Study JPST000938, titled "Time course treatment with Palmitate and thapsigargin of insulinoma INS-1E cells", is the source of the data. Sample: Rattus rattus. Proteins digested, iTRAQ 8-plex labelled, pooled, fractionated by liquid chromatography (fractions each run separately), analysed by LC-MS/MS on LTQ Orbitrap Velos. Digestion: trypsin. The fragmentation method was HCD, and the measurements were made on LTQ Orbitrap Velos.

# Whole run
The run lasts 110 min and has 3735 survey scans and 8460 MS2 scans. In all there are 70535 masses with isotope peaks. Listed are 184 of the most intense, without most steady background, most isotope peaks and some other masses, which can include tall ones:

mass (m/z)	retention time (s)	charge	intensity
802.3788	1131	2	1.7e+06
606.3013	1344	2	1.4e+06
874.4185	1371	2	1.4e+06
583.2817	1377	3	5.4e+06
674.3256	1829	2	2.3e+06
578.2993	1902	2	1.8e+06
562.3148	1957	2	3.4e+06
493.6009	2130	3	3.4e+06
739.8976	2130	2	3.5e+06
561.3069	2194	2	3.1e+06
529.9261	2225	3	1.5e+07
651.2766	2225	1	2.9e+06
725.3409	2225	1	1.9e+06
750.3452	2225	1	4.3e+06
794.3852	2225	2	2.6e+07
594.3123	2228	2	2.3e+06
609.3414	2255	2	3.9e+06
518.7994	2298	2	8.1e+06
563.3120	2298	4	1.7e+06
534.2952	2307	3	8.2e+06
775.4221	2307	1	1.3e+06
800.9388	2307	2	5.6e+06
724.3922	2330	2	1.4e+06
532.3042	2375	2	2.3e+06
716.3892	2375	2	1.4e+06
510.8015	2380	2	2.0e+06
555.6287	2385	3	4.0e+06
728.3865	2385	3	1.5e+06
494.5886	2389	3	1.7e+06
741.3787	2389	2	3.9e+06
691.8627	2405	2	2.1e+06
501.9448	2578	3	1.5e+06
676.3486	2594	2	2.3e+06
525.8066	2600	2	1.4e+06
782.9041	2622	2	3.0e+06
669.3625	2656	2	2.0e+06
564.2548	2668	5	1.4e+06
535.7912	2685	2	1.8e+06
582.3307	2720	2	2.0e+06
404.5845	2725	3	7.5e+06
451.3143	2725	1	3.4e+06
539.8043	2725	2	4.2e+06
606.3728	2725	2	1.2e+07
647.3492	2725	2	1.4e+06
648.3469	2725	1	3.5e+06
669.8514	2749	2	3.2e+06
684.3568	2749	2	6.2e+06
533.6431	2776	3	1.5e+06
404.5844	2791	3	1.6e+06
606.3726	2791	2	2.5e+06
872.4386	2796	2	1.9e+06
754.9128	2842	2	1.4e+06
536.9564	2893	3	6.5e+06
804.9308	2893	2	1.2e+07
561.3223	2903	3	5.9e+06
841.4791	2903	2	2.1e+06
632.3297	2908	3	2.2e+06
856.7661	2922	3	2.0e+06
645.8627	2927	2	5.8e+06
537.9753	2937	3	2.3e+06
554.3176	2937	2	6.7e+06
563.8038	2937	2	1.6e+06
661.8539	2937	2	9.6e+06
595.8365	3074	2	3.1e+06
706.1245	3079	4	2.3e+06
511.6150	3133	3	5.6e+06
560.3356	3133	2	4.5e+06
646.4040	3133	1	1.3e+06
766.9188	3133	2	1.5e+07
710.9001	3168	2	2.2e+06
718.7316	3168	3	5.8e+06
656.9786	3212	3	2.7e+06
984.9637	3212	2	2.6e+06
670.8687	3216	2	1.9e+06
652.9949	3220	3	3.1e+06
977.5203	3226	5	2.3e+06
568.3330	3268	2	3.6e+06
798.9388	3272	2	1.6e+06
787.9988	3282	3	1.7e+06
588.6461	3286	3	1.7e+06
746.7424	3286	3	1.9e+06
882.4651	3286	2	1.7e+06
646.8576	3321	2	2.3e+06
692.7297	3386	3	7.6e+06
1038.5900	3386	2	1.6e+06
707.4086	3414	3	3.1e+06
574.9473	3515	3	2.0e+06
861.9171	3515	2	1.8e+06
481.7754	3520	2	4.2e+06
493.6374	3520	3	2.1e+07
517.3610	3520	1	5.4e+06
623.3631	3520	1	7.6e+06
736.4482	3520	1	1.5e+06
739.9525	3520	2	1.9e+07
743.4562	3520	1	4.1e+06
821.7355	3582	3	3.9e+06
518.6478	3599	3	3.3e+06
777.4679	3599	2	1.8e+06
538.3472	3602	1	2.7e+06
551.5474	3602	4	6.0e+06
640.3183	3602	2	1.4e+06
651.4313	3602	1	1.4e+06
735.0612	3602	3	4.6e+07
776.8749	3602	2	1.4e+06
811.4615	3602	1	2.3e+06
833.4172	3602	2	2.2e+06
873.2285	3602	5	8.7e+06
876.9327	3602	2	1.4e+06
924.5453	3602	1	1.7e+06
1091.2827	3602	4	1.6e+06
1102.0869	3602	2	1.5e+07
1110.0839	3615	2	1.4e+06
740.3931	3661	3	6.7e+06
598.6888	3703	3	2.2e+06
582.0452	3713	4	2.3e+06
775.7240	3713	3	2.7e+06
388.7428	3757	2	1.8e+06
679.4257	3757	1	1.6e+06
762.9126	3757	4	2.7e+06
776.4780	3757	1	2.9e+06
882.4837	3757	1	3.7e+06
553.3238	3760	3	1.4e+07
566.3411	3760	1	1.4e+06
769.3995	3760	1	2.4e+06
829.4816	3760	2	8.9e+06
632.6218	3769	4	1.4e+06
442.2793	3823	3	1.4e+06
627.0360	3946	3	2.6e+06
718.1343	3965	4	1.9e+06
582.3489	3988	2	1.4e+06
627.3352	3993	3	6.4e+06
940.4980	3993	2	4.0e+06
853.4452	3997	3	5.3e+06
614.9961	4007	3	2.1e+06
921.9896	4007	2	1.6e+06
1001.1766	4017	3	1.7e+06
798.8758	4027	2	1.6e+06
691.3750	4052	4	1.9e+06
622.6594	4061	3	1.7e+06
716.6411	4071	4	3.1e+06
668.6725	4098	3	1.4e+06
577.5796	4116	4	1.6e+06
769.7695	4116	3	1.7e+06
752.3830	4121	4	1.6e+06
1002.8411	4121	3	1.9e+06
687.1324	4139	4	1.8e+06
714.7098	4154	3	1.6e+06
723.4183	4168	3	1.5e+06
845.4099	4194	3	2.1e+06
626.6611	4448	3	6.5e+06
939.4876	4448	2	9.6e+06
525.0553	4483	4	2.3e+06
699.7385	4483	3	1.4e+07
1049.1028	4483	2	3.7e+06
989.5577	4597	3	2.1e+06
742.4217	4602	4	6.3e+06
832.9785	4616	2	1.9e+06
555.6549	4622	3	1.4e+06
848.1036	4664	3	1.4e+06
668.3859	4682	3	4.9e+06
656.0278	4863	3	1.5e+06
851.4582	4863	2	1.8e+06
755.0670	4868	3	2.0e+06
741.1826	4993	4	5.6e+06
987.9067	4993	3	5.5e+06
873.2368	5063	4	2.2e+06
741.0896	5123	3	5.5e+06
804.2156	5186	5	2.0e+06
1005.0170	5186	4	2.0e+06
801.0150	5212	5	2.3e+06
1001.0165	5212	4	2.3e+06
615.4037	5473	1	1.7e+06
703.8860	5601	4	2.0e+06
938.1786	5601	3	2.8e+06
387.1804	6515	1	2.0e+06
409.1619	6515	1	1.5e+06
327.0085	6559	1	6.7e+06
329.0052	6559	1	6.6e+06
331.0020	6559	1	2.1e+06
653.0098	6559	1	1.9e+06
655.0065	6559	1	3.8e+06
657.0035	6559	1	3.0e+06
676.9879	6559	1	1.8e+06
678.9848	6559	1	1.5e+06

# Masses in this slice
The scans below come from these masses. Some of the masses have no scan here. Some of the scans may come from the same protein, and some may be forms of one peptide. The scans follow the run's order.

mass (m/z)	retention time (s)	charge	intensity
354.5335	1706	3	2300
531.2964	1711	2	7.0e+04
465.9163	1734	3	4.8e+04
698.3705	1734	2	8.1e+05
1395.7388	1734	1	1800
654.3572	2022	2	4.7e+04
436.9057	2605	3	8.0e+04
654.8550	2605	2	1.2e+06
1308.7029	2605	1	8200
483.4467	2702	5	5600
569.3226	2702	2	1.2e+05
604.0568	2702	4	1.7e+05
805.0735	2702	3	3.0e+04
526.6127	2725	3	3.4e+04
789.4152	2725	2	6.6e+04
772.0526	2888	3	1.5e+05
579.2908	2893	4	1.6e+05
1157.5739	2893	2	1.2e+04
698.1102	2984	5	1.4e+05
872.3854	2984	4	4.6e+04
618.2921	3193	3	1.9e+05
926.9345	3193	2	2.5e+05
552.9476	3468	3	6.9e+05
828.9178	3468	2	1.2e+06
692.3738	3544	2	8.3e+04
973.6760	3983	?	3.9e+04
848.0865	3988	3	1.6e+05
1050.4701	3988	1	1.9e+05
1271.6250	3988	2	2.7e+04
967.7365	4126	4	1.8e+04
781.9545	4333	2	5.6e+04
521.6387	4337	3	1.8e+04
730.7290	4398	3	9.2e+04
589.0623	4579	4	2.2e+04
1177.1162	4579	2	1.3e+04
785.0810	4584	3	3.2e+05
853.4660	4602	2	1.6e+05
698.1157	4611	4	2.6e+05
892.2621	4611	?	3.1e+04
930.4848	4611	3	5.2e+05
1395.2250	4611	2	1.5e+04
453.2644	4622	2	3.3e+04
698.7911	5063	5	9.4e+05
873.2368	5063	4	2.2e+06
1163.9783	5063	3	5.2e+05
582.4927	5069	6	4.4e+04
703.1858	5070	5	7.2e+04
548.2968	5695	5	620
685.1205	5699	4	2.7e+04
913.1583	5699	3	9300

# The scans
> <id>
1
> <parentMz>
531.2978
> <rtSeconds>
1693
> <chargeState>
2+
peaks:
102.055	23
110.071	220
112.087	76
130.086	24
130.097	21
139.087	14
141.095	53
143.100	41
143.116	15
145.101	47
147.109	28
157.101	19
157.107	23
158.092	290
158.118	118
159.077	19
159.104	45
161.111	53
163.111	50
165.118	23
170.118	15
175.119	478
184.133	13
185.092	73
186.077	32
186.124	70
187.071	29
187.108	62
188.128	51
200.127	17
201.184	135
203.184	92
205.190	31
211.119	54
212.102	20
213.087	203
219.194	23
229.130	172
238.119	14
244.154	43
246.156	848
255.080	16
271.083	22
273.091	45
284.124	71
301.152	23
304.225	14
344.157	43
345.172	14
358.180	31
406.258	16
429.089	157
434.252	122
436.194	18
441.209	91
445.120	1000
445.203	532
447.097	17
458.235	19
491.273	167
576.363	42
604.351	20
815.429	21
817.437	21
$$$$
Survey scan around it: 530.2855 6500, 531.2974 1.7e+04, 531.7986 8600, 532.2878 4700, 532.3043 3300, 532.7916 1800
Peak labels: 175.12 [y1], 246.16 [y2], 458.24 [y4], 434.25 [b1], 491.27 [b2], 604.35 [b3], 157.11 [y1-H2O], 158.09 [y1-NH3], 229.13 [y2-NH3], 344.16 [y3-NH3], 441.21 [y4-NH3], 406.26 [a1], 576.36 [a3], 284.12 [int. PDA], 102.06 [imm E], 112.09 [imm R-NH3]
Possible sequences: {"[iTRAQ8plex]-EGIPDAR": 0.99}

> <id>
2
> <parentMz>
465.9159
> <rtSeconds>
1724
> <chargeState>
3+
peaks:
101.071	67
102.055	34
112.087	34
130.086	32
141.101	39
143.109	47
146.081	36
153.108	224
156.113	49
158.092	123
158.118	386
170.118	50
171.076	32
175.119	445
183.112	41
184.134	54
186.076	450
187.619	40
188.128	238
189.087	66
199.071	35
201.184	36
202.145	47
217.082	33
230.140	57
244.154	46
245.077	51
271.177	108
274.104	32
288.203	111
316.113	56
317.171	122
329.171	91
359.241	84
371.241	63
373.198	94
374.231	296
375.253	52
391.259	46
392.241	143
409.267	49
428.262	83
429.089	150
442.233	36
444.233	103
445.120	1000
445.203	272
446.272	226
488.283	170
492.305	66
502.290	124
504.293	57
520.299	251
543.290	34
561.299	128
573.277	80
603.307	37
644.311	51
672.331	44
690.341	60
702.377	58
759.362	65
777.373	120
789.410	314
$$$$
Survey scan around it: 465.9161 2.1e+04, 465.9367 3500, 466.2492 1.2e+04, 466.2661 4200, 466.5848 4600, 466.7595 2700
Peak labels: 175.12 [y1], 288.20 [y2], 446.27 [y4], 561.30 [y5], 690.34 [y6], 777.37 [y7], 392.24 [b1], 520.30 [b2], 158.09 [y1-NH3], 271.18 [y2-NH3], 371.24 [y3-H2O], 428.26 [y4-H2O], 543.29 [y5-H2O], 672.33 [y6-H2O], 759.36 [y7-H2O], 502.29 [b2-H2O], 492.31 [a2], 274.10 [int. DGT], 101.07 [imm Q], 102.06 [imm E], 112.09 [imm R-NH3]
Possible sequences: {"[iTRAQ8plex]-SQVSEDGTLR": 0.99}

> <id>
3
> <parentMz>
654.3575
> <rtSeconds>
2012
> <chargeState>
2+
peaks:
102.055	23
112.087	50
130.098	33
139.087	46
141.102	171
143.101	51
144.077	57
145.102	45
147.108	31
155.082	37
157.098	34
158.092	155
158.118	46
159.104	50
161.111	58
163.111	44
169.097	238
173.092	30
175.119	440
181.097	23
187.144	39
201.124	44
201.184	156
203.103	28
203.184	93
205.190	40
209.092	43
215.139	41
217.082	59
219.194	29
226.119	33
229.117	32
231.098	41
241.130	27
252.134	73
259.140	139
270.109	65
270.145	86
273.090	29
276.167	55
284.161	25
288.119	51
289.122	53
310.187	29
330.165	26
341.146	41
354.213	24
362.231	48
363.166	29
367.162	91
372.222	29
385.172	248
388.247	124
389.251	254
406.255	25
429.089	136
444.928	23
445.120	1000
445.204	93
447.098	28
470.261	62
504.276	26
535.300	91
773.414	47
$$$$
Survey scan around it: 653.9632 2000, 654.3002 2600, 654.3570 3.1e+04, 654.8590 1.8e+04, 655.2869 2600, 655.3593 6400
Peak labels: 175.12 [y1], 276.17 [y2], 389.25 [y3], 504.28 [y4], 773.41 [y7], 406.26 [b1], 535.30 [b2], 158.09 [y1-NH3], 259.14 [y2-NH3], 372.22 [y3-NH3], 252.13 [int. PAT-H2O], 270.11 [int. ATD-H2O], 270.15 [int. PAT], 288.12 [int. ATD], 330.17 [int. TDL], 385.17 [int. PATD], 102.06 [imm E], 112.09 [imm R-NH3]
Possible sequences: {"[iTRAQ8plex]-TEPATDLTR": 0.99}

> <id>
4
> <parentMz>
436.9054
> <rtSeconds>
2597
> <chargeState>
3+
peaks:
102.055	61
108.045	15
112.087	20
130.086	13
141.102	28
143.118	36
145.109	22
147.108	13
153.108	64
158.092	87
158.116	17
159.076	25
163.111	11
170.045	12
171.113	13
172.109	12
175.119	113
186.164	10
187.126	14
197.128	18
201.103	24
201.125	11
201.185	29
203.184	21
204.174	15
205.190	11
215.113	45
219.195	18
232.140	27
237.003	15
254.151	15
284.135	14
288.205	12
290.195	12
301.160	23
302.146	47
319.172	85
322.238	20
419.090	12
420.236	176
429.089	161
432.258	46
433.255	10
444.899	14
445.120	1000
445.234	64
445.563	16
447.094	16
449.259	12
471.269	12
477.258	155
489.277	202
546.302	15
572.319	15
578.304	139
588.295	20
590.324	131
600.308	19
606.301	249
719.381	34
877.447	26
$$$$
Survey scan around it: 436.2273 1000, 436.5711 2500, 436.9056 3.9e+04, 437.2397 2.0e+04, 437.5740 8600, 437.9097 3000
Peak labels: 175.12 [y1], 232.14 [y2], 319.17 [y3], 432.26 [y4], 489.28 [y5], 590.32 [y6], 445.23 [y9²⁺], 420.24 [b1], 477.26 [b2], 606.30 [b3], 719.38 [b4], 877.45 [b6], 158.09 [y1-NH3], 215.11 [y2-NH3], 301.16 [y3-H2O], 302.15 [y3-NH3], 471.27 [y5-H2O], 572.32 [y6-H2O], 588.30 [b3-H2O], 449.26 [a2], 578.30 [a3], 143.12 [int. GL-CO], 159.08 [int. TG], 171.11 [int. GL], 201.13 [int. LS], 102.06 [imm E], 112.09 [imm R-NH3], 433.26 [y4 isotope]
Possible sequences: {"[iTRAQ8plex]-DGEITGLSGR": 0.99}

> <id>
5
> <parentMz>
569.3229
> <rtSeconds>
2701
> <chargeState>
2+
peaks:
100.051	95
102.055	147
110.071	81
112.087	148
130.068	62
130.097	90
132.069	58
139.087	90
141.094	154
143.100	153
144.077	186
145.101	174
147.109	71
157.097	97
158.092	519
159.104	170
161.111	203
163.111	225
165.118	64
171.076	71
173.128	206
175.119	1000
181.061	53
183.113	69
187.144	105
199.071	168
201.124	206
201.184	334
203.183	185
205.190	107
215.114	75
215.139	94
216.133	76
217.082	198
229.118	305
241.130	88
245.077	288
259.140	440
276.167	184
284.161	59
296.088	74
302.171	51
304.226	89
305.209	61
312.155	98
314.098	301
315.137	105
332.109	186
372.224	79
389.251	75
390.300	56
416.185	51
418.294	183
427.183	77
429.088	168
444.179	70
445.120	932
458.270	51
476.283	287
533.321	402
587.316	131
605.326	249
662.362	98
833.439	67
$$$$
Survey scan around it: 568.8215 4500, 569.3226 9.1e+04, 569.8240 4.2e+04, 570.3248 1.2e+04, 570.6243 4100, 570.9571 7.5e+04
Peak labels: 175.12 [y1], 276.17 [y2], 389.25 [y3], 476.28 [y4], 605.33 [y5], 418.29 [b1], 533.32 [b2], 662.36 [b3], 158.09 [y1-NH3], 259.14 [y2-NH3], 372.22 [y3-NH3], 458.27 [y4-H2O], 587.32 [y5-H2O], 390.30 [a1], 284.16 [int. SLT-H2O], 302.17 [int. SLT], 314.10 [int. DES-H2O], 332.11 [int. DES], 102.06 [imm E], 112.09 [imm R-NH3], 305.21 [whole tag]
Possible sequences: {"[iTRAQ8plex]-LDESLTR": 0.95}

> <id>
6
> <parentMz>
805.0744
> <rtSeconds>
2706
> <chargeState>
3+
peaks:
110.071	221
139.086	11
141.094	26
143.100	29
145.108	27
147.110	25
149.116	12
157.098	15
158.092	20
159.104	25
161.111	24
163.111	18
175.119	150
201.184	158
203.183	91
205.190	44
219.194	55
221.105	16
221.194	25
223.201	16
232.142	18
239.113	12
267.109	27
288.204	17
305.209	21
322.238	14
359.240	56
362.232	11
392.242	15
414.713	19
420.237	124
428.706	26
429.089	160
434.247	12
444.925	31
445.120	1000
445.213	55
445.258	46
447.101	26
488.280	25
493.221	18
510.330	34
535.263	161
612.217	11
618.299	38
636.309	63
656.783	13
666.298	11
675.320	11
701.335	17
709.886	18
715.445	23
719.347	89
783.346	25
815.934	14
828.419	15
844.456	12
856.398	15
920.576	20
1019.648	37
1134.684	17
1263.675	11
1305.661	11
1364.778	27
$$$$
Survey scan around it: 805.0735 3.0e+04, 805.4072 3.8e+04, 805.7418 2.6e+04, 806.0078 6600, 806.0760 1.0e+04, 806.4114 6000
Peak labels: 175.12 [y1], 288.20 [y2], 359.24 [y3], 488.28 [y4], 920.58 [y5], 1019.65 [y6], 510.33 [y6²⁺], 1134.68 [y7], 1364.78 [y9], 815.93 [y11²⁺], 420.24 [b1], 535.26 [b2], 636.31 [b3], 783.35 [b4], 158.09 [y1-NH3], 618.30 [b3-H2O], 719.35 [b4-CH4SO], 856.40 [b5-CH4SO], 392.24 [a1], 110.07 [imm H], 305.21 [whole tag]
Possible sequences: {"[iTRAQ8plex]-DDTM[Oxidation]HETEDVK[iTRAQ8plex]EAIR": 0.99}

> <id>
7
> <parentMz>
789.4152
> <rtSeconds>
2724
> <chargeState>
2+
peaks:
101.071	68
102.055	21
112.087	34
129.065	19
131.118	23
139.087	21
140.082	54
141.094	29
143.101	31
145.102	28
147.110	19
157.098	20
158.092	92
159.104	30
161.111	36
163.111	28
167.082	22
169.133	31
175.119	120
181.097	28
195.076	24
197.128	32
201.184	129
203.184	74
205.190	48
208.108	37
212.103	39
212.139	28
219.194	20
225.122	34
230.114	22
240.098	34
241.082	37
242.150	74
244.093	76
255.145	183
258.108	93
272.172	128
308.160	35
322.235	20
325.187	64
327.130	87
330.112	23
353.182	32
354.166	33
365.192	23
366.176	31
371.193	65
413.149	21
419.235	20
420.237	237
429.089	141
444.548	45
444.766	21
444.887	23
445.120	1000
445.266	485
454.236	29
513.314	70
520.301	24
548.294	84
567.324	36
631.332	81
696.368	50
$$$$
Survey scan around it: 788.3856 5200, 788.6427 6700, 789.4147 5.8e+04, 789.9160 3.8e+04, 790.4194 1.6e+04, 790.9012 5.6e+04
Peak labels: 175.12 [y1], 272.17 [y2], 513.31 [y4], 420.24 [b1], 548.29 [b2], 158.09 [y1-NH3], 255.15 [y2-NH3], 631.33 [b3-CH4SO], 520.30 [a2], 353.18 [int. IQE-H2O], 371.19 [int. IQE], 101.07 [imm Q], 102.06 [imm E], 112.09 [imm R-NH3]
Possible sequences: {"[iTRAQ8plex]-DQM[Oxidation]IQELQPR": 0.99}

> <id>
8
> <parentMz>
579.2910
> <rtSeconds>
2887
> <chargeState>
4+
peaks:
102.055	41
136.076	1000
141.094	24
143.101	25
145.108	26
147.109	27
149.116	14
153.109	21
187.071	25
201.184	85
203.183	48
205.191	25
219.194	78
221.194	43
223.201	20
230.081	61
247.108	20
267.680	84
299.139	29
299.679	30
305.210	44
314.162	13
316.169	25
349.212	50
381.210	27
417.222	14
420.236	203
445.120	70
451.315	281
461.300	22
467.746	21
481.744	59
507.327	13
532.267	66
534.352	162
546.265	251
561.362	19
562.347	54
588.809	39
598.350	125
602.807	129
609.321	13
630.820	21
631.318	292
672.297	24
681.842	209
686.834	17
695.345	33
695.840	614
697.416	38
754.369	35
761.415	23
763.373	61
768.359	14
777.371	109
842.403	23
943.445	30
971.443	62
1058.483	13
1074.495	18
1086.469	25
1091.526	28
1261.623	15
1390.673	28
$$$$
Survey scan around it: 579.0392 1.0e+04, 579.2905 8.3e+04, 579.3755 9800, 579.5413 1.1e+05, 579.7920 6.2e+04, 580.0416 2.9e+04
Peak labels: 451.32 [y1], 598.35 [y2], 299.68 [y2²⁺], 761.42 [y3], 381.21 [y3²⁺], 420.24 [b1], 417.22 [b4²⁺], 481.74 [b5²⁺], 1091.53 [b6], 546.27 [b6²⁺], 602.81 [b7²⁺], 1261.62 [b8], 631.32 [b8²⁺], 1390.67 [b9], 695.84 [b9²⁺], 777.37 [b10²⁺], 534.35 [y2-CH4SO], 267.68 [y2-CH4SO²⁺], 697.42 [y3-CH4SO], 349.21 [y3-CH4SO²⁺], 1074.50 [b6-NH3], 686.83 [b9-H2O²⁺], 768.36 [b10-H2O²⁺], 187.07 [int. GE], 102.06 [imm E], 136.08 [imm Y], 305.21 [whole tag]
Possible sequences: {"[iTRAQ8plex]-DQREEELGEYYM[Oxidation]K[iTRAQ8plex]": 0.99}

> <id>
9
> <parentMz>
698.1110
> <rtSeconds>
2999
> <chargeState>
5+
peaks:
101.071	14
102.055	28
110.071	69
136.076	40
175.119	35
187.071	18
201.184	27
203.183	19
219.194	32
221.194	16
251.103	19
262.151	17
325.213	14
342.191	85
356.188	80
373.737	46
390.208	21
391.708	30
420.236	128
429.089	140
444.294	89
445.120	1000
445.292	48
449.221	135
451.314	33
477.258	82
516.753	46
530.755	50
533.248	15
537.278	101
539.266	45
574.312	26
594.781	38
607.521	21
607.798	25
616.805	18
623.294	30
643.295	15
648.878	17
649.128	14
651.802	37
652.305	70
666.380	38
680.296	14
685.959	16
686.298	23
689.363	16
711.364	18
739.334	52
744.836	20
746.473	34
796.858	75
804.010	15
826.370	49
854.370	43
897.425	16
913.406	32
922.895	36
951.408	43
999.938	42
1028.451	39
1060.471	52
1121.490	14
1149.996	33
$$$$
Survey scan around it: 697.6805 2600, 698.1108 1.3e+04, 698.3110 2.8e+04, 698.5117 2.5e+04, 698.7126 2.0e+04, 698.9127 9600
Peak labels: 175.12 [y1], 262.15 [y2], 390.21 [y3], 537.28 [y4], 652.31 [y5], 739.33 [y6], 826.37 [y7], 913.41 [y8], 796.86 [y14²⁺], 854.37 [y15²⁺], 922.90 [y16²⁺], 951.41 [y17²⁺], 999.94 [y18²⁺], 1028.45 [y19²⁺], 685.96 [y19³⁺], 1121.49 [y21²⁺], 1150.00 [y22²⁺], 420.24 [b1], 477.26 [b2], 574.31 [b3], 711.36 [b4], 356.19 [b4²⁺], 391.71 [b5²⁺], 897.43 [b6], 449.22 [b6²⁺], 530.76 [b7²⁺], 594.78 [b8²⁺], 623.29 [b9²⁺], 651.80 [b10²⁺], 744.84 [b12²⁺], 643.30 [b10-NH3²⁺], 187.07 [int. AD], 101.07 [imm Q], 102.06 [imm E], 110.07 [imm H], 136.08 [imm Y], 686.30 [y19³⁺ isotope]
Possible sequences: {"[iTRAQ8plex]-DGPHADYQGGEGPGHDFRGGDFSSSDFQSR": 0.99}

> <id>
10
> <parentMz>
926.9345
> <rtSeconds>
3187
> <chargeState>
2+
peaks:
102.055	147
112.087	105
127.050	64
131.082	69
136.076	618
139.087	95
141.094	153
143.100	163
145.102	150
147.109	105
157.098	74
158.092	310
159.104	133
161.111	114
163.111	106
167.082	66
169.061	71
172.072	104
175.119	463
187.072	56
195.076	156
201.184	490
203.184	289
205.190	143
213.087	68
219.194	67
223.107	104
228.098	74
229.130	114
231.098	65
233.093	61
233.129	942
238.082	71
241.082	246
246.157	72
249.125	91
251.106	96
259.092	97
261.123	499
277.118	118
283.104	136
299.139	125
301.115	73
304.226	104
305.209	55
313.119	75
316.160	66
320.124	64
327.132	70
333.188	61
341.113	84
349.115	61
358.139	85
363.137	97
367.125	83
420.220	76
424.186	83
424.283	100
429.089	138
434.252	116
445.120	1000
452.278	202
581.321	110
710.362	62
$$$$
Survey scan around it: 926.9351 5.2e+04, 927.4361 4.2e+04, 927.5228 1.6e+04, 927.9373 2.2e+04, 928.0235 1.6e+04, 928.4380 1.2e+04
Peak labels: 175.12 [y1], 246.16 [y2], 333.19 [y3], 420.22 [y4], 452.28 [b1], 581.32 [b2], 710.36 [b3], 158.09 [y1-NH3], 229.13 [y2-NH3], 316.16 [y3-NH3], 424.28 [a1], 283.10 [int. EGN-H2O], 301.12 [int. EGN], 424.19 [int. PYY], 102.06 [imm E], 112.09 [imm R-NH3], 136.08 [imm Y], 305.21 [whole tag]
Possible sequences: {"[iTRAQ8plex]-FEEEGNPYYSSAR": 0.99}

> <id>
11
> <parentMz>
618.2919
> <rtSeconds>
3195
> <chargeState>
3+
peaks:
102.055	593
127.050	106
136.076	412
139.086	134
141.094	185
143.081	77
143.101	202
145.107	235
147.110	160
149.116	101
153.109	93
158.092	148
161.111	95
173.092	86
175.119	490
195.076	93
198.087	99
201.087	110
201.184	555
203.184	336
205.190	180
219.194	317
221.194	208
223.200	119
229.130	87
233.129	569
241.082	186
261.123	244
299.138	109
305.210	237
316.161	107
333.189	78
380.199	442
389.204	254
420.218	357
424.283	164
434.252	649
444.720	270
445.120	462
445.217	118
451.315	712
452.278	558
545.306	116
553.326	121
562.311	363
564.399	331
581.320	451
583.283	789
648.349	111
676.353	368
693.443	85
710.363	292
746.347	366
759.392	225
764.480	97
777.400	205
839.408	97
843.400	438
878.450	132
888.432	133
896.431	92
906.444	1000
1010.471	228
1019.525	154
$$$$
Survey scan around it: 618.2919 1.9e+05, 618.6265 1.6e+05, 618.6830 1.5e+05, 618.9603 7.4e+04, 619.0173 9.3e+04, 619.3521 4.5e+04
The same neutral mass as scan 10, in a different charge state and at about the same time. The peaks in common include scan 10's b1, b2, b3, y1, y3 and y4.
Peak labels: 175.12 [y1], 333.19 [y3], 420.22 [y4], 583.28 [y5], 746.35 [y6], 843.40 [y7], 452.28 [b1], 581.32 [b2], 710.36 [b3], 839.41 [b4], 896.43 [b5], 1010.47 [b6], 158.09 [y1-NH3], 229.13 [y2-NH3], 316.16 [y3-NH3], 424.28 [a1], 553.33 [a2], 102.06 [imm E], 136.08 [imm Y], 305.21 [whole tag]
Possible sequences: {"[iTRAQ8plex]-FEEEGNPYYSSAR": 0.99}

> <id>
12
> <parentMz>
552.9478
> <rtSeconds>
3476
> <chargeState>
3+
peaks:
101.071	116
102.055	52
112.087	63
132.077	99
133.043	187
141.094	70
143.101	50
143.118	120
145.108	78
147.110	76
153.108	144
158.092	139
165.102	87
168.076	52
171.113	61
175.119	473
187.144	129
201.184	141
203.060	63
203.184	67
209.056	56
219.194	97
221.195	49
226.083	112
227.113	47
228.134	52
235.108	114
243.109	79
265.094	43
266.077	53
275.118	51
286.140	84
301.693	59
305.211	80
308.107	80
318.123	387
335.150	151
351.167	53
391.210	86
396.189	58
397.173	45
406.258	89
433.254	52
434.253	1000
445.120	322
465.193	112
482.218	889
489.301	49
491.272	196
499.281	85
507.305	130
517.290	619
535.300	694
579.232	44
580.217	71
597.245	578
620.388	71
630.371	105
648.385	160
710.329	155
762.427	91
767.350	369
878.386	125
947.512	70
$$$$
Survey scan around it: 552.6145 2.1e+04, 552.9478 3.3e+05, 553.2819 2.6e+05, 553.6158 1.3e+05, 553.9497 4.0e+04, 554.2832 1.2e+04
Peak labels: 175.12 [y1], 335.15 [y2], 168.08 [y2²⁺], 482.22 [y3], 597.25 [y4], 710.33 [y5], 767.35 [y6], 434.25 [b1], 535.30 [b2], 648.39 [b3], 762.43 [b4], 947.51 [b6], 158.09 [y1-NH3], 318.12 [y2-NH3], 465.19 [y3-NH3], 579.23 [y4-H2O], 580.22 [y4-NH3], 878.39 [y7-NH3], 517.29 [b2-H2O], 630.37 [b3-H2O], 406.26 [a1], 507.31 [a2], 620.39 [a3], 143.12 [int. GL-CO], 171.11 [int. GL], 228.13 [int. LN], 243.11 [int. NQ], 286.14 [int. GLD], 308.11 [int. FC[Carbamidomethyl]], 101.07 [imm Q], 102.06 [imm E], 112.09 [imm R-NH3], 133.04 [imm C(cam)], 305.21 [whole tag]
Possible sequences: {"[iTRAQ8plex]-ETLNQGLDFC[Carbamidomethyl]R": 0.99}

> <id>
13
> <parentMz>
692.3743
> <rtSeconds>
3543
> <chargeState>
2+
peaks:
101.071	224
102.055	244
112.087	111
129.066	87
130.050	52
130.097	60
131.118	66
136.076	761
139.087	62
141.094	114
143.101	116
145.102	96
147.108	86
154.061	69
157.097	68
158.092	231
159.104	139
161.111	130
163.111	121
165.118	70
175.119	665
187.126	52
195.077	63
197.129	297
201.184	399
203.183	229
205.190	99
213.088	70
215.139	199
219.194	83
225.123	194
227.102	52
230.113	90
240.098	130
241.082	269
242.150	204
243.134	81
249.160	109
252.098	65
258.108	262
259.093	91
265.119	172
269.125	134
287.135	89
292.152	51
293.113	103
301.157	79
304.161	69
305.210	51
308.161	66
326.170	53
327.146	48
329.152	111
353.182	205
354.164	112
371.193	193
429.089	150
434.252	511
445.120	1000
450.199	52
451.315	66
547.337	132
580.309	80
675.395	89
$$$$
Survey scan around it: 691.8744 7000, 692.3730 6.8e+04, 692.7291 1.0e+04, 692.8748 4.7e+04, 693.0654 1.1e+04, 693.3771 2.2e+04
Peak labels: 175.12 [y1], 304.16 [y2], 580.31 [y4], 434.25 [b1], 547.34 [b2], 675.40 [b3], 158.09 [y1-NH3], 287.14 [y2-NH3], 450.20 [y3-NH3], 353.18 [int. LQE-H2O], 371.19 [int. LQE], 101.07 [imm Q], 102.06 [imm E], 112.09 [imm R-NH3], 136.08 [imm Y], 305.21 [whole tag]
Possible sequences: {"[iTRAQ8plex]-ELQELYER": 0.99}

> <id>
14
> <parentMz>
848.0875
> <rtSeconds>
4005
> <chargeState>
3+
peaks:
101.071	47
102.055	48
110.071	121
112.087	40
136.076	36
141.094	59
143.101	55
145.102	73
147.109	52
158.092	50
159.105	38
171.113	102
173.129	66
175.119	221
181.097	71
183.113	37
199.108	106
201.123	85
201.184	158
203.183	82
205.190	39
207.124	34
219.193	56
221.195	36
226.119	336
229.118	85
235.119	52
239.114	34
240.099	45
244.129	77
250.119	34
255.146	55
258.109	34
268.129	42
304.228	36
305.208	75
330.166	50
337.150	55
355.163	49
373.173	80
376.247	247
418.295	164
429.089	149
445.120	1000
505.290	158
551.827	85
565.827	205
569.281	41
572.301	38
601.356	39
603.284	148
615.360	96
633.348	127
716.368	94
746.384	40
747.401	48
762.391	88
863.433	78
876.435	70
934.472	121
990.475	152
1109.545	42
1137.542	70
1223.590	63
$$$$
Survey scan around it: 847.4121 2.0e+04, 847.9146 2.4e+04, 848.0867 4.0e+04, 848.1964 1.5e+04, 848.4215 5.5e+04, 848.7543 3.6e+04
Peak labels: 175.12 [y1], 603.28 [y5], 716.37 [y6], 863.43 [y7], 934.47 [y8], 376.25 [b1], 505.29 [b2], 633.35 [b3], 762.39 [b4], 876.44 [b5], 990.48 [b6], 1137.54 [b7], 158.09 [y1-NH3], 1109.55 [a7], 373.17 [int. PTSS], 101.07 [imm Q], 102.06 [imm E], 112.09 [imm R-NH3], 305.21 [whole tag]
Possible sequences: {"[iTRAQ8plex]-AEQENNFPTSSVAFLGQNER": 0.99}

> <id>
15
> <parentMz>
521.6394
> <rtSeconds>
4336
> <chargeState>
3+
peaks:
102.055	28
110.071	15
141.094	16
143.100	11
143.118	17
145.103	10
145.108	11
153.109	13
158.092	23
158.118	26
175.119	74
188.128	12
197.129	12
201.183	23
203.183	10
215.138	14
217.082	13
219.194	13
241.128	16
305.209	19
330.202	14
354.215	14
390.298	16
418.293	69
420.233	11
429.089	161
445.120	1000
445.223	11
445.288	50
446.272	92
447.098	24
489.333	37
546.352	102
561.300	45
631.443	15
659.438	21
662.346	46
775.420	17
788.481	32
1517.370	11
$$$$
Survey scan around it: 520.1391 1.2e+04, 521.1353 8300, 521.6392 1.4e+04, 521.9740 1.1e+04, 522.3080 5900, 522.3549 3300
Peak labels: 175.12 [y1], 446.27 [y4], 561.30 [y5], 662.35 [y6], 775.42 [y7], 418.29 [b1], 489.33 [b2], 546.35 [b3], 659.44 [b4], 788.48 [b5], 158.09 [y1-NH3], 390.30 [a1], 631.44 [a4], 102.06 [imm E], 305.21 [whole tag]
Possible sequences: {"[iTRAQ8plex]-LAGLELTDASLR": 0.99}

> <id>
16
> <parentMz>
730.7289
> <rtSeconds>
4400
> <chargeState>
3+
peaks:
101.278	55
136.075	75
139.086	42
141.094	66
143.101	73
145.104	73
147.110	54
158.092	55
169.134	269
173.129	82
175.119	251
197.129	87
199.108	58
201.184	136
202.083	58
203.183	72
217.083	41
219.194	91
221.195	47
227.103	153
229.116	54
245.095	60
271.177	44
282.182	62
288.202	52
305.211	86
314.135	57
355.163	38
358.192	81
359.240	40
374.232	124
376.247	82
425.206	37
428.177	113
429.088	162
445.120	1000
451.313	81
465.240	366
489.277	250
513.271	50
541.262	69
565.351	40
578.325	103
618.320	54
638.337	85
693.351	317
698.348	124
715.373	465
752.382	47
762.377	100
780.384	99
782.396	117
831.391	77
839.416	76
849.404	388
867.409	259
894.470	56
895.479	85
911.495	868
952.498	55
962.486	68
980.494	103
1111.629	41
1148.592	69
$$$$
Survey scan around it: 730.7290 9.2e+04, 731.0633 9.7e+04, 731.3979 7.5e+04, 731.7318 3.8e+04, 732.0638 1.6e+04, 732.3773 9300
Peak labels: 175.12 [y1], 288.20 [y2], 489.28 [y4], 618.32 [y5], 715.37 [y6], 358.19 [y6²⁺], 911.50 [y8], 465.24 [b1], 578.33 [b2], 693.35 [b3], 780.38 [b4], 867.41 [b5], 980.49 [b6], 158.09 [y1-NH3], 271.18 [y2-NH3], 698.35 [y6-NH3], 894.47 [y8-NH3], 762.38 [b4-H2O], 849.40 [b5-H2O], 962.49 [b6-H2O], 1148.59 [b8-H2O], 752.38 [a4], 839.42 [a5], 952.50 [a6], 169.13 [int. PV-CO], 197.13 [int. PV], 199.11 [int. PE-CO], 202.08 [int. SN], 217.08 [int. ES], 227.10 [int. PE], 229.12 [int. LD], 314.14 [int. PES], 428.18 [int. PESN], 541.26 [int. PESNL], 305.21 [whole tag]
Possible sequences: {"[iTRAQ8plex]-C[Carbamidomethyl]LDSSLVSLPVPESNLR": 0.99}

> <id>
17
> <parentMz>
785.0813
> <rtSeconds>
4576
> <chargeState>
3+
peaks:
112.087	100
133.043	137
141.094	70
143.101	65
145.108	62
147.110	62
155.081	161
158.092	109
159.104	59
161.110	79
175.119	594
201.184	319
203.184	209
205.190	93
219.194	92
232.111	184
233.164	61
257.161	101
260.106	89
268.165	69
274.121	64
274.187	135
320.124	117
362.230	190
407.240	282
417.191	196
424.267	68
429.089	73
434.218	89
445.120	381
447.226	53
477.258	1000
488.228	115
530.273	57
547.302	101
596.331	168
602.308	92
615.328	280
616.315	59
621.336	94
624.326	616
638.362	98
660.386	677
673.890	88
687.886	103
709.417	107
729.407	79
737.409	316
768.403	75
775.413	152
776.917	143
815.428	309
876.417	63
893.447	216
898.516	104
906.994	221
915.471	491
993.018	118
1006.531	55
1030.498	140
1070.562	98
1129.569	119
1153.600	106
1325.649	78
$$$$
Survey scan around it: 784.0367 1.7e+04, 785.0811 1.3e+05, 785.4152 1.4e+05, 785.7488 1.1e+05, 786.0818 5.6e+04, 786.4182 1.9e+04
Peak labels: 175.12 [y1], 274.19 [y2], 434.22 [y3], 547.30 [y4], 660.39 [y5], 775.41 [y6], 362.23 [b1], 477.26 [b2], 624.33 [b3], 737.41 [b4], 687.89 [b10²⁺], 158.09 [y1-NH3], 257.16 [y2-NH3], 417.19 [y3-NH3], 530.27 [y4-NH3], 915.47 [y8-CH4SO], 1030.50 [y9-CH4SO], 1129.57 [y10-CH4SO], 596.33 [a3], 709.42 [a4], 155.08 [int. PG], 232.11 [int. C[Carbamidomethyl]V-CO], 260.11 [int. C[Carbamidomethyl]V], 268.17 [int. IPG], 274.12 [int. LC[Carbamidomethyl]], 424.27 [int. PGLR], 638.36 [int. PGLRVD], 112.09 [imm R-NH3], 133.04 [imm C(cam)]
Possible sequences: {"[iTRAQ8plex]-GDFIPGLRVDGM[Oxidation]DILC[Carbamidomethyl]VR": 0.99}

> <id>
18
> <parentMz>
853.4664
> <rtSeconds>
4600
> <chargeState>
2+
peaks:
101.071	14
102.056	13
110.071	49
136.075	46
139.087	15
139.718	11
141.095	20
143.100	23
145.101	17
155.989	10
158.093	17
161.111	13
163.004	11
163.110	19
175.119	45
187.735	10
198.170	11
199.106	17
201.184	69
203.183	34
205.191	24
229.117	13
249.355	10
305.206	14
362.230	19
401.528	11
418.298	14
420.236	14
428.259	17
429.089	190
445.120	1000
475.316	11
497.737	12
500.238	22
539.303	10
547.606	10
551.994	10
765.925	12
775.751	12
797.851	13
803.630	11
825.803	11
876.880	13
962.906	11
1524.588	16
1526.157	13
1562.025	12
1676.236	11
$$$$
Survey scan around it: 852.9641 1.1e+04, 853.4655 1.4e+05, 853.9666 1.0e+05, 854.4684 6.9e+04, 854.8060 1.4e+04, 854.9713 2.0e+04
Peak labels: no ion series assigned
Possible sequences: not identified

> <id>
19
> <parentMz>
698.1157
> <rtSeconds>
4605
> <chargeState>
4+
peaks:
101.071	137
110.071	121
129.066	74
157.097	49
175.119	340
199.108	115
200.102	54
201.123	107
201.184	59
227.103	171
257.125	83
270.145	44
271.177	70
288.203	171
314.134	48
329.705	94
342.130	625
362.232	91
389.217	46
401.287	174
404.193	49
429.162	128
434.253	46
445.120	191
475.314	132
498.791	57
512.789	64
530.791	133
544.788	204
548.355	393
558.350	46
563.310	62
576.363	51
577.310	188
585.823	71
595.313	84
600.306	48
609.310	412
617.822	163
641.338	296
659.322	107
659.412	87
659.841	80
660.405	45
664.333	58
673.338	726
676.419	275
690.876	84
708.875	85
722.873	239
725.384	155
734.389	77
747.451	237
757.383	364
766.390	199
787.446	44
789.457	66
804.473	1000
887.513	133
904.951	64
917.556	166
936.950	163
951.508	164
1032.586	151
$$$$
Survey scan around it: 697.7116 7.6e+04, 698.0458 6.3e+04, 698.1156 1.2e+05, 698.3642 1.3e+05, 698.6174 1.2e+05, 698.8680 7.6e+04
Peak labels: 175.12 [y1], 288.20 [y2], 401.29 [y3], 548.36 [y4], 676.42 [y5], 747.45 [y6], 804.47 [y7], 917.56 [y8], 1032.59 [y9], 362.23 [b1], 475.31 [b2], 576.36 [b3], 951.51 [b6], 544.79 [b7²⁺], 609.31 [b8²⁺], 673.34 [b9²⁺], 722.87 [b10²⁺], 766.39 [b11²⁺], 936.95 [b14²⁺], 271.18 [y2-NH3], 787.45 [y7-NH3], 558.35 [b3-H2O], 887.51 [b6-CH4SO], 600.31 [b8-H2O²⁺], 664.33 [b9-H2O²⁺], 757.38 [b11-H2O²⁺], 129.07 [int. GA], 199.11 [int. PE-CO], 200.10 [int. AQ], 227.10 [int. PE], 257.13 [int. GAQ], 314.13 [int. SPE], 342.13 [int. PED], 389.22 [int. QFL], 404.19 [int. GAQF], 429.16 [int. SPED], 101.07 [imm Q], 110.07 [imm H]
Possible sequences: {"[iTRAQ8plex]-GLTM[Oxidation]LDHEQVSPEDLGAQFLIR": 0.99}

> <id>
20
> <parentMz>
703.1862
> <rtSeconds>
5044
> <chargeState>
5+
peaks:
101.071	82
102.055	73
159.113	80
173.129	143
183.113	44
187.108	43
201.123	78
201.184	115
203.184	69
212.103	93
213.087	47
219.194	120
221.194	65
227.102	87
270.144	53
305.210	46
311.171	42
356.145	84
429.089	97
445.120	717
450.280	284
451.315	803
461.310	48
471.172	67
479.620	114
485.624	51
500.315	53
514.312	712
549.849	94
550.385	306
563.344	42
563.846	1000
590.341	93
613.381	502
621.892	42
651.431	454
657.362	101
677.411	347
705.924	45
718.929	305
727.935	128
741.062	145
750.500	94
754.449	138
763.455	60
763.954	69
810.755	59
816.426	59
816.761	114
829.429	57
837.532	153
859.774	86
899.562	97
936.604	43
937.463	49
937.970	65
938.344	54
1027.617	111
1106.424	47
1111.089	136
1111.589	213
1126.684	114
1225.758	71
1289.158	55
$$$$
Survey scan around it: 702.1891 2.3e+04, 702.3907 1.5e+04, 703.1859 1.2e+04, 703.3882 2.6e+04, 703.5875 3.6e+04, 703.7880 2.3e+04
Peak labels: 451.32 [y1], 550.39 [y2], 651.43 [y3], 750.50 [y4], 837.53 [y5], 936.60 [y6], 657.36 [y9²⁺], 829.43 [y12²⁺], 937.46 [y14²⁺], 461.31 [b1], 899.56 [b5], 450.28 [b5²⁺], 1027.62 [b6], 514.31 [b6²⁺], 1126.68 [b7], 563.85 [b7²⁺], 1225.76 [b8], 613.38 [b8²⁺], 677.41 [b9²⁺], 727.94 [b10²⁺], 763.46 [b11²⁺], 718.93 [b10-H2O²⁺], 754.45 [b11-H2O²⁺], 159.11 [int. VS-CO], 173.13 [int. LS-CO], 183.11 [int. LS-H2O], 187.11 [int. VS], 201.12 [int. LS], 213.09 [int. DP], 101.07 [imm Q], 102.06 [imm E], 305.21 [whole tag], 763.95 [b11²⁺ isotope], 937.97 [y14²⁺ isotope]
Possible sequences: {"[iTRAQ8plex]-RPLIDQVVQTALSETQDPEEVSVTVK[iTRAQ8plex] plus a sodium ion in place of a proton (+21.982 Da), site not determined": 0.90}

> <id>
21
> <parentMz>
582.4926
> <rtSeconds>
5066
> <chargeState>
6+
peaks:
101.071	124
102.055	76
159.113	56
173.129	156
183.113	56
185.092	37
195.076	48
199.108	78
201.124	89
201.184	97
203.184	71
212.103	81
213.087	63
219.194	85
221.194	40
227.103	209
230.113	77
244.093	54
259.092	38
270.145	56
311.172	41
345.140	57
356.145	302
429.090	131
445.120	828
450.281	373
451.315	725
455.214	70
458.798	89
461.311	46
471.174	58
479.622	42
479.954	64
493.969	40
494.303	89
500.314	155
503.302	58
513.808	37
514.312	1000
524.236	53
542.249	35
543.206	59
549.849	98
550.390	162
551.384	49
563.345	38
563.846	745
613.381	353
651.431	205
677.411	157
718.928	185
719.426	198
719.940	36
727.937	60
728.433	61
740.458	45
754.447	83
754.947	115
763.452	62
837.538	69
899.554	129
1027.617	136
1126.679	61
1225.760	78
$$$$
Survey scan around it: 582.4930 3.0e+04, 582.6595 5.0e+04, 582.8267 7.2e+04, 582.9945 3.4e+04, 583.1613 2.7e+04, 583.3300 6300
Compared with scan 20, the neutral mass is about 21.98 Da lighter. Recurring here: that scan's b8²⁺, b9²⁺, b10²⁺, b11²⁺, y1, y2, y3 and y5.
Peak labels: 451.32 [y1], 550.39 [y2], 651.43 [y3], 837.54 [y5], 461.31 [b1], 899.55 [b5], 450.28 [b5²⁺], 1027.62 [b6], 514.31 [b6²⁺], 1126.68 [b7], 563.85 [b7²⁺], 1225.76 [b8], 613.38 [b8²⁺], 677.41 [b9²⁺], 727.94 [b10²⁺], 763.45 [b11²⁺], 718.93 [b10-H2O²⁺], 719.43 [b10-NH3²⁺], 754.45 [b11-H2O²⁺], 754.95 [b11-NH3²⁺], 173.13 [int. LS-CO], 183.11 [int. LS-H2O], 185.09 [int. DP-CO], 199.11 [int. PE-CO], 201.12 [int. LS], 212.10 [int. QT-H2O], 213.09 [int. DP], 227.10 [int. PE], 230.11 [int. QT], 244.09 [int. DQ], 259.09 [int. EE], 345.14 [int. TQD], 356.15 [int. PEE], 455.21 [int. PEEV], 471.17 [int. DPEE], 542.25 [int. PEEVS], 101.07 [imm Q], 102.06 [imm E], 551.38 [y2 isotope], 719.94 [b10-NH3²⁺ isotope], 728.43 [b10²⁺ isotope]
Possible sequences: {"[iTRAQ8plex]-RPLIDQVVQTALSETQDPEEVSVTVK[iTRAQ8plex]": 0.90}

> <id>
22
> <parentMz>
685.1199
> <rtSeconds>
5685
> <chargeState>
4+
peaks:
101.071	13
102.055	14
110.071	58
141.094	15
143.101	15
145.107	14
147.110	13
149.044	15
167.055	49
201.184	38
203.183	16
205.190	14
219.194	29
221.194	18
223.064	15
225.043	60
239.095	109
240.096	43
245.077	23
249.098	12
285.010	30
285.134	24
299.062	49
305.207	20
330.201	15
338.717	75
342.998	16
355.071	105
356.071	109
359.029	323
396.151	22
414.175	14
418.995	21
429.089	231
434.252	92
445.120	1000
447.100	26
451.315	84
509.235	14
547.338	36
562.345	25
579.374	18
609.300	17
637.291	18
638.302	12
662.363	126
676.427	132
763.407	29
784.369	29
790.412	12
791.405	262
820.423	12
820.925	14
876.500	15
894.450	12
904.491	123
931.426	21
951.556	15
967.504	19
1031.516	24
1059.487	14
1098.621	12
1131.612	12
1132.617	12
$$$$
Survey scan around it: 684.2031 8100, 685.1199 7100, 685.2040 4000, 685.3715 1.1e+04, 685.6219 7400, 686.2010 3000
Peak labels: 451.32 [y1], 579.37 [y2], 676.43 [y3], 338.72 [y3²⁺], 951.56 [y5], 1098.62 [y6], 434.25 [b1], 547.34 [b2], 662.36 [b3], 791.41 [b4], 904.49 [b5], 1131.61 [b8], 820.42 [b12²⁺], 967.50 [b14²⁺], 1031.52 [b15²⁺], 562.35 [y2-NH3], 330.20 [y3-NH3²⁺], 763.41 [a4], 876.50 [a5], 396.15 [int. EEH], 414.18 [int. EHF], 509.24 [int. IEEH], 101.07 [imm Q], 102.06 [imm E], 110.07 [imm H], 305.21 [whole tag], 820.93 [b12²⁺ isotope], 1132.62 [b8 isotope]
Possible sequences: {"[iTRAQ8plex]-ELDELVGAIEEHFFQPQK[iTRAQ8plex]": 0.99}

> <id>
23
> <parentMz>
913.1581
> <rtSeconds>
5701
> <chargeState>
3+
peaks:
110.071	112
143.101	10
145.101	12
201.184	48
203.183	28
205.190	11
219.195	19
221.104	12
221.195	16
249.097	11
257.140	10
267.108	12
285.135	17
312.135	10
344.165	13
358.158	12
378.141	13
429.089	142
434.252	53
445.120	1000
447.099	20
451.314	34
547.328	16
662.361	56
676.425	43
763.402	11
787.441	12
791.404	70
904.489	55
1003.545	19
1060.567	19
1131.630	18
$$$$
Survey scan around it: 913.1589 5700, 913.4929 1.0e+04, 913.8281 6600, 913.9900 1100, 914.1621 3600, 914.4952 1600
Same neutral mass as scan 22, at another charge and at about the same time. Recurring here: scan 22's b1, b2, b3, b4, b5, y1 and y3.
Peak labels: 451.31 [y1], 676.43 [y3], 434.25 [b1], 547.33 [b2], 662.36 [b3], 791.40 [b4], 904.49 [b5], 1003.55 [b6], 1060.57 [b7], 763.40 [a4], 358.16 [int. LDE], 110.07 [imm H]
Possible sequences: {"[iTRAQ8plex]-ELDELVGAIEEHFFQPQK[iTRAQ8plex]": 0.99}

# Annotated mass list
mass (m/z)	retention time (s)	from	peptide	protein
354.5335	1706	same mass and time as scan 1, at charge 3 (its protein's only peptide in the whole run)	[iTRAQ8plex]-EGIPDAR	C3 (rests on one peptide)
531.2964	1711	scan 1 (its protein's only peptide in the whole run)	[iTRAQ8plex]-EGIPDAR	C3 (rests on one peptide)
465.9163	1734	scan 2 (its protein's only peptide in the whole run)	[iTRAQ8plex]-SQVSEDGTLR	Hid1 (rests on one peptide)
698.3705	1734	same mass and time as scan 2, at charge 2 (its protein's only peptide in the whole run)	[iTRAQ8plex]-SQVSEDGTLR	Hid1 (rests on one peptide)
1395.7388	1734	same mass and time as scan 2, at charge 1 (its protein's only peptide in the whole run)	[iTRAQ8plex]-SQVSEDGTLR	Hid1 (rests on one peptide)
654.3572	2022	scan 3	[iTRAQ8plex]-TEPATDLTR	Lss
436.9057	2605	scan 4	[iTRAQ8plex]-DGEITGLSGR	Tpp2
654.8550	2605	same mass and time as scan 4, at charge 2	[iTRAQ8plex]-DGEITGLSGR	Tpp2
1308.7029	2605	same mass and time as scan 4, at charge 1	[iTRAQ8plex]-DGEITGLSGR	Tpp2
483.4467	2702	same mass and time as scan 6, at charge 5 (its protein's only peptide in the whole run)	[iTRAQ8plex]-DDTM[Oxidation]HETEDVK[iTRAQ8plex]EAIR	Uqcrb (rests on one peptide)
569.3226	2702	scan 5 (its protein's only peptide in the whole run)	[iTRAQ8plex]-LDESLTR	Afg3l1 (rests on one peptide)
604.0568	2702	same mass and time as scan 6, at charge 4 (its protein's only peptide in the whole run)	[iTRAQ8plex]-DDTM[Oxidation]HETEDVK[iTRAQ8plex]EAIR	Uqcrb (rests on one peptide)
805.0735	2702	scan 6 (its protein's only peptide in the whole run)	[iTRAQ8plex]-DDTM[Oxidation]HETEDVK[iTRAQ8plex]EAIR	Uqcrb (rests on one peptide)
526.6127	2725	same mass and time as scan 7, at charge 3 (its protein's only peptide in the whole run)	[iTRAQ8plex]-DQM[Oxidation]IQELQPR	Vmac (rests on one peptide)
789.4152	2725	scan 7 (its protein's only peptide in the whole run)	[iTRAQ8plex]-DQM[Oxidation]IQELQPR	Vmac (rests on one peptide)
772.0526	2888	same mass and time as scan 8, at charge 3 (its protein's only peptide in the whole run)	[iTRAQ8plex]-DQREEELGEYYM[Oxidation]K[iTRAQ8plex]	Supt5h (rests on one peptide)
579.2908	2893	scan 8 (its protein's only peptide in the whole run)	[iTRAQ8plex]-DQREEELGEYYM[Oxidation]K[iTRAQ8plex]	Supt5h (rests on one peptide)
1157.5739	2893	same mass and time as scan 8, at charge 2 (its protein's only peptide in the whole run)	[iTRAQ8plex]-DQREEELGEYYM[Oxidation]K[iTRAQ8plex]	Supt5h (rests on one peptide)
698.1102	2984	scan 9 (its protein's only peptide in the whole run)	[iTRAQ8plex]-DGPHADYQGGEGPGHDFRGGDFSSSDFQSR	Rbm6 (rests on one peptide)
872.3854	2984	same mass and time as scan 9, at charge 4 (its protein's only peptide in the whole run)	[iTRAQ8plex]-DGPHADYQGGEGPGHDFRGGDFSSSDFQSR	Rbm6 (rests on one peptide)
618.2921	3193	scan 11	[iTRAQ8plex]-FEEEGNPYYSSAR	Mccc2
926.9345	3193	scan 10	[iTRAQ8plex]-FEEEGNPYYSSAR	Mccc2
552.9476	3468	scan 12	[iTRAQ8plex]-ETLNQGLDFC[Carbamidomethyl]R	Lss
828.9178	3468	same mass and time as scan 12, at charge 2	[iTRAQ8plex]-ETLNQGLDFC[Carbamidomethyl]R	Lss
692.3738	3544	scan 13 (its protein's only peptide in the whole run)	[iTRAQ8plex]-ELQELYER	Wnk3 (rests on one peptide)
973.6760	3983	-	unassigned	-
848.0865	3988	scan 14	[iTRAQ8plex]-AEQENNFPTSSVAFLGQNER	Ubr5
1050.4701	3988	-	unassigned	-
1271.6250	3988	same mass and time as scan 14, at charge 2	[iTRAQ8plex]-AEQENNFPTSSVAFLGQNER	Ubr5
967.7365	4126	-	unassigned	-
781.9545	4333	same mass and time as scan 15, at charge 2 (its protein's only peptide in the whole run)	[iTRAQ8plex]-LAGLELTDASLR	Fbxl19 (rests on one peptide)
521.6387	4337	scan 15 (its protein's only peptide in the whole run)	[iTRAQ8plex]-LAGLELTDASLR	Fbxl19 (rests on one peptide)
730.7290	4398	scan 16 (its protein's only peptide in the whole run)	[iTRAQ8plex]-C[Carbamidomethyl]LDSSLVSLPVPESNLR	Rif1 (rests on one peptide)
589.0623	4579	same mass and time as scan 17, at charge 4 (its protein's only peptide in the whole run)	[iTRAQ8plex]-GDFIPGLRVDGM[Oxidation]DILC[Carbamidomethyl]VR	Pdha1 (rests on one peptide)
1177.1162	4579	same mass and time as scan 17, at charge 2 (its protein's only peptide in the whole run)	[iTRAQ8plex]-GDFIPGLRVDGM[Oxidation]DILC[Carbamidomethyl]VR	Pdha1 (rests on one peptide)
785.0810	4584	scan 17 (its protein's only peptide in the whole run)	[iTRAQ8plex]-GDFIPGLRVDGM[Oxidation]DILC[Carbamidomethyl]VR	Pdha1 (rests on one peptide)
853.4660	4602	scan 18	unassigned	-
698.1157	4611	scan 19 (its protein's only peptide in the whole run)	[iTRAQ8plex]-GLTM[Oxidation]LDHEQVSPEDLGAQFLIR	Sae1 (rests on one peptide)
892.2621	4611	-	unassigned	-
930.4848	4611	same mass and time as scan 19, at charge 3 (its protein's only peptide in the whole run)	[iTRAQ8plex]-GLTM[Oxidation]LDHEQVSPEDLGAQFLIR	Sae1 (rests on one peptide)
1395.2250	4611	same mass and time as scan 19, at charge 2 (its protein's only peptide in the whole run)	[iTRAQ8plex]-GLTM[Oxidation]LDHEQVSPEDLGAQFLIR	Sae1 (rests on one peptide)
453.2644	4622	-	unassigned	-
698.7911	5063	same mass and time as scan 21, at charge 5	[iTRAQ8plex]-RPLIDQVVQTALSETQDPEEVSVTVK[iTRAQ8plex]	Cltc
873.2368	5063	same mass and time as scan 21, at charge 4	[iTRAQ8plex]-RPLIDQVVQTALSETQDPEEVSVTVK[iTRAQ8plex]	Cltc
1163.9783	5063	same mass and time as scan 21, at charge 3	[iTRAQ8plex]-RPLIDQVVQTALSETQDPEEVSVTVK[iTRAQ8plex]	Cltc
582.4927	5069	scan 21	[iTRAQ8plex]-RPLIDQVVQTALSETQDPEEVSVTVK[iTRAQ8plex]	Cltc
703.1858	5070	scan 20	[iTRAQ8plex]-RPLIDQVVQTALSETQDPEEVSVTVK[iTRAQ8plex] with a sodium ion in place of a proton (+21.982 Da); the site is not settled	Cltc
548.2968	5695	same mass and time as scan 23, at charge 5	[iTRAQ8plex]-ELDELVGAIEEHFFQPQK[iTRAQ8plex]	Pgm2
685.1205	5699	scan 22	[iTRAQ8plex]-ELDELVGAIEEHFFQPQK[iTRAQ8plex]	Pgm2
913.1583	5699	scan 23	[iTRAQ8plex]-ELDELVGAIEEHFFQPQK[iTRAQ8plex]	Pgm2

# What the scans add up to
- Scans 3 and 12: 2 peptides of Lanosterol synthase (Lss, P48450, Rattus norvegicus). These scans cover residues 16-24 and 559-569 of its 733 residues.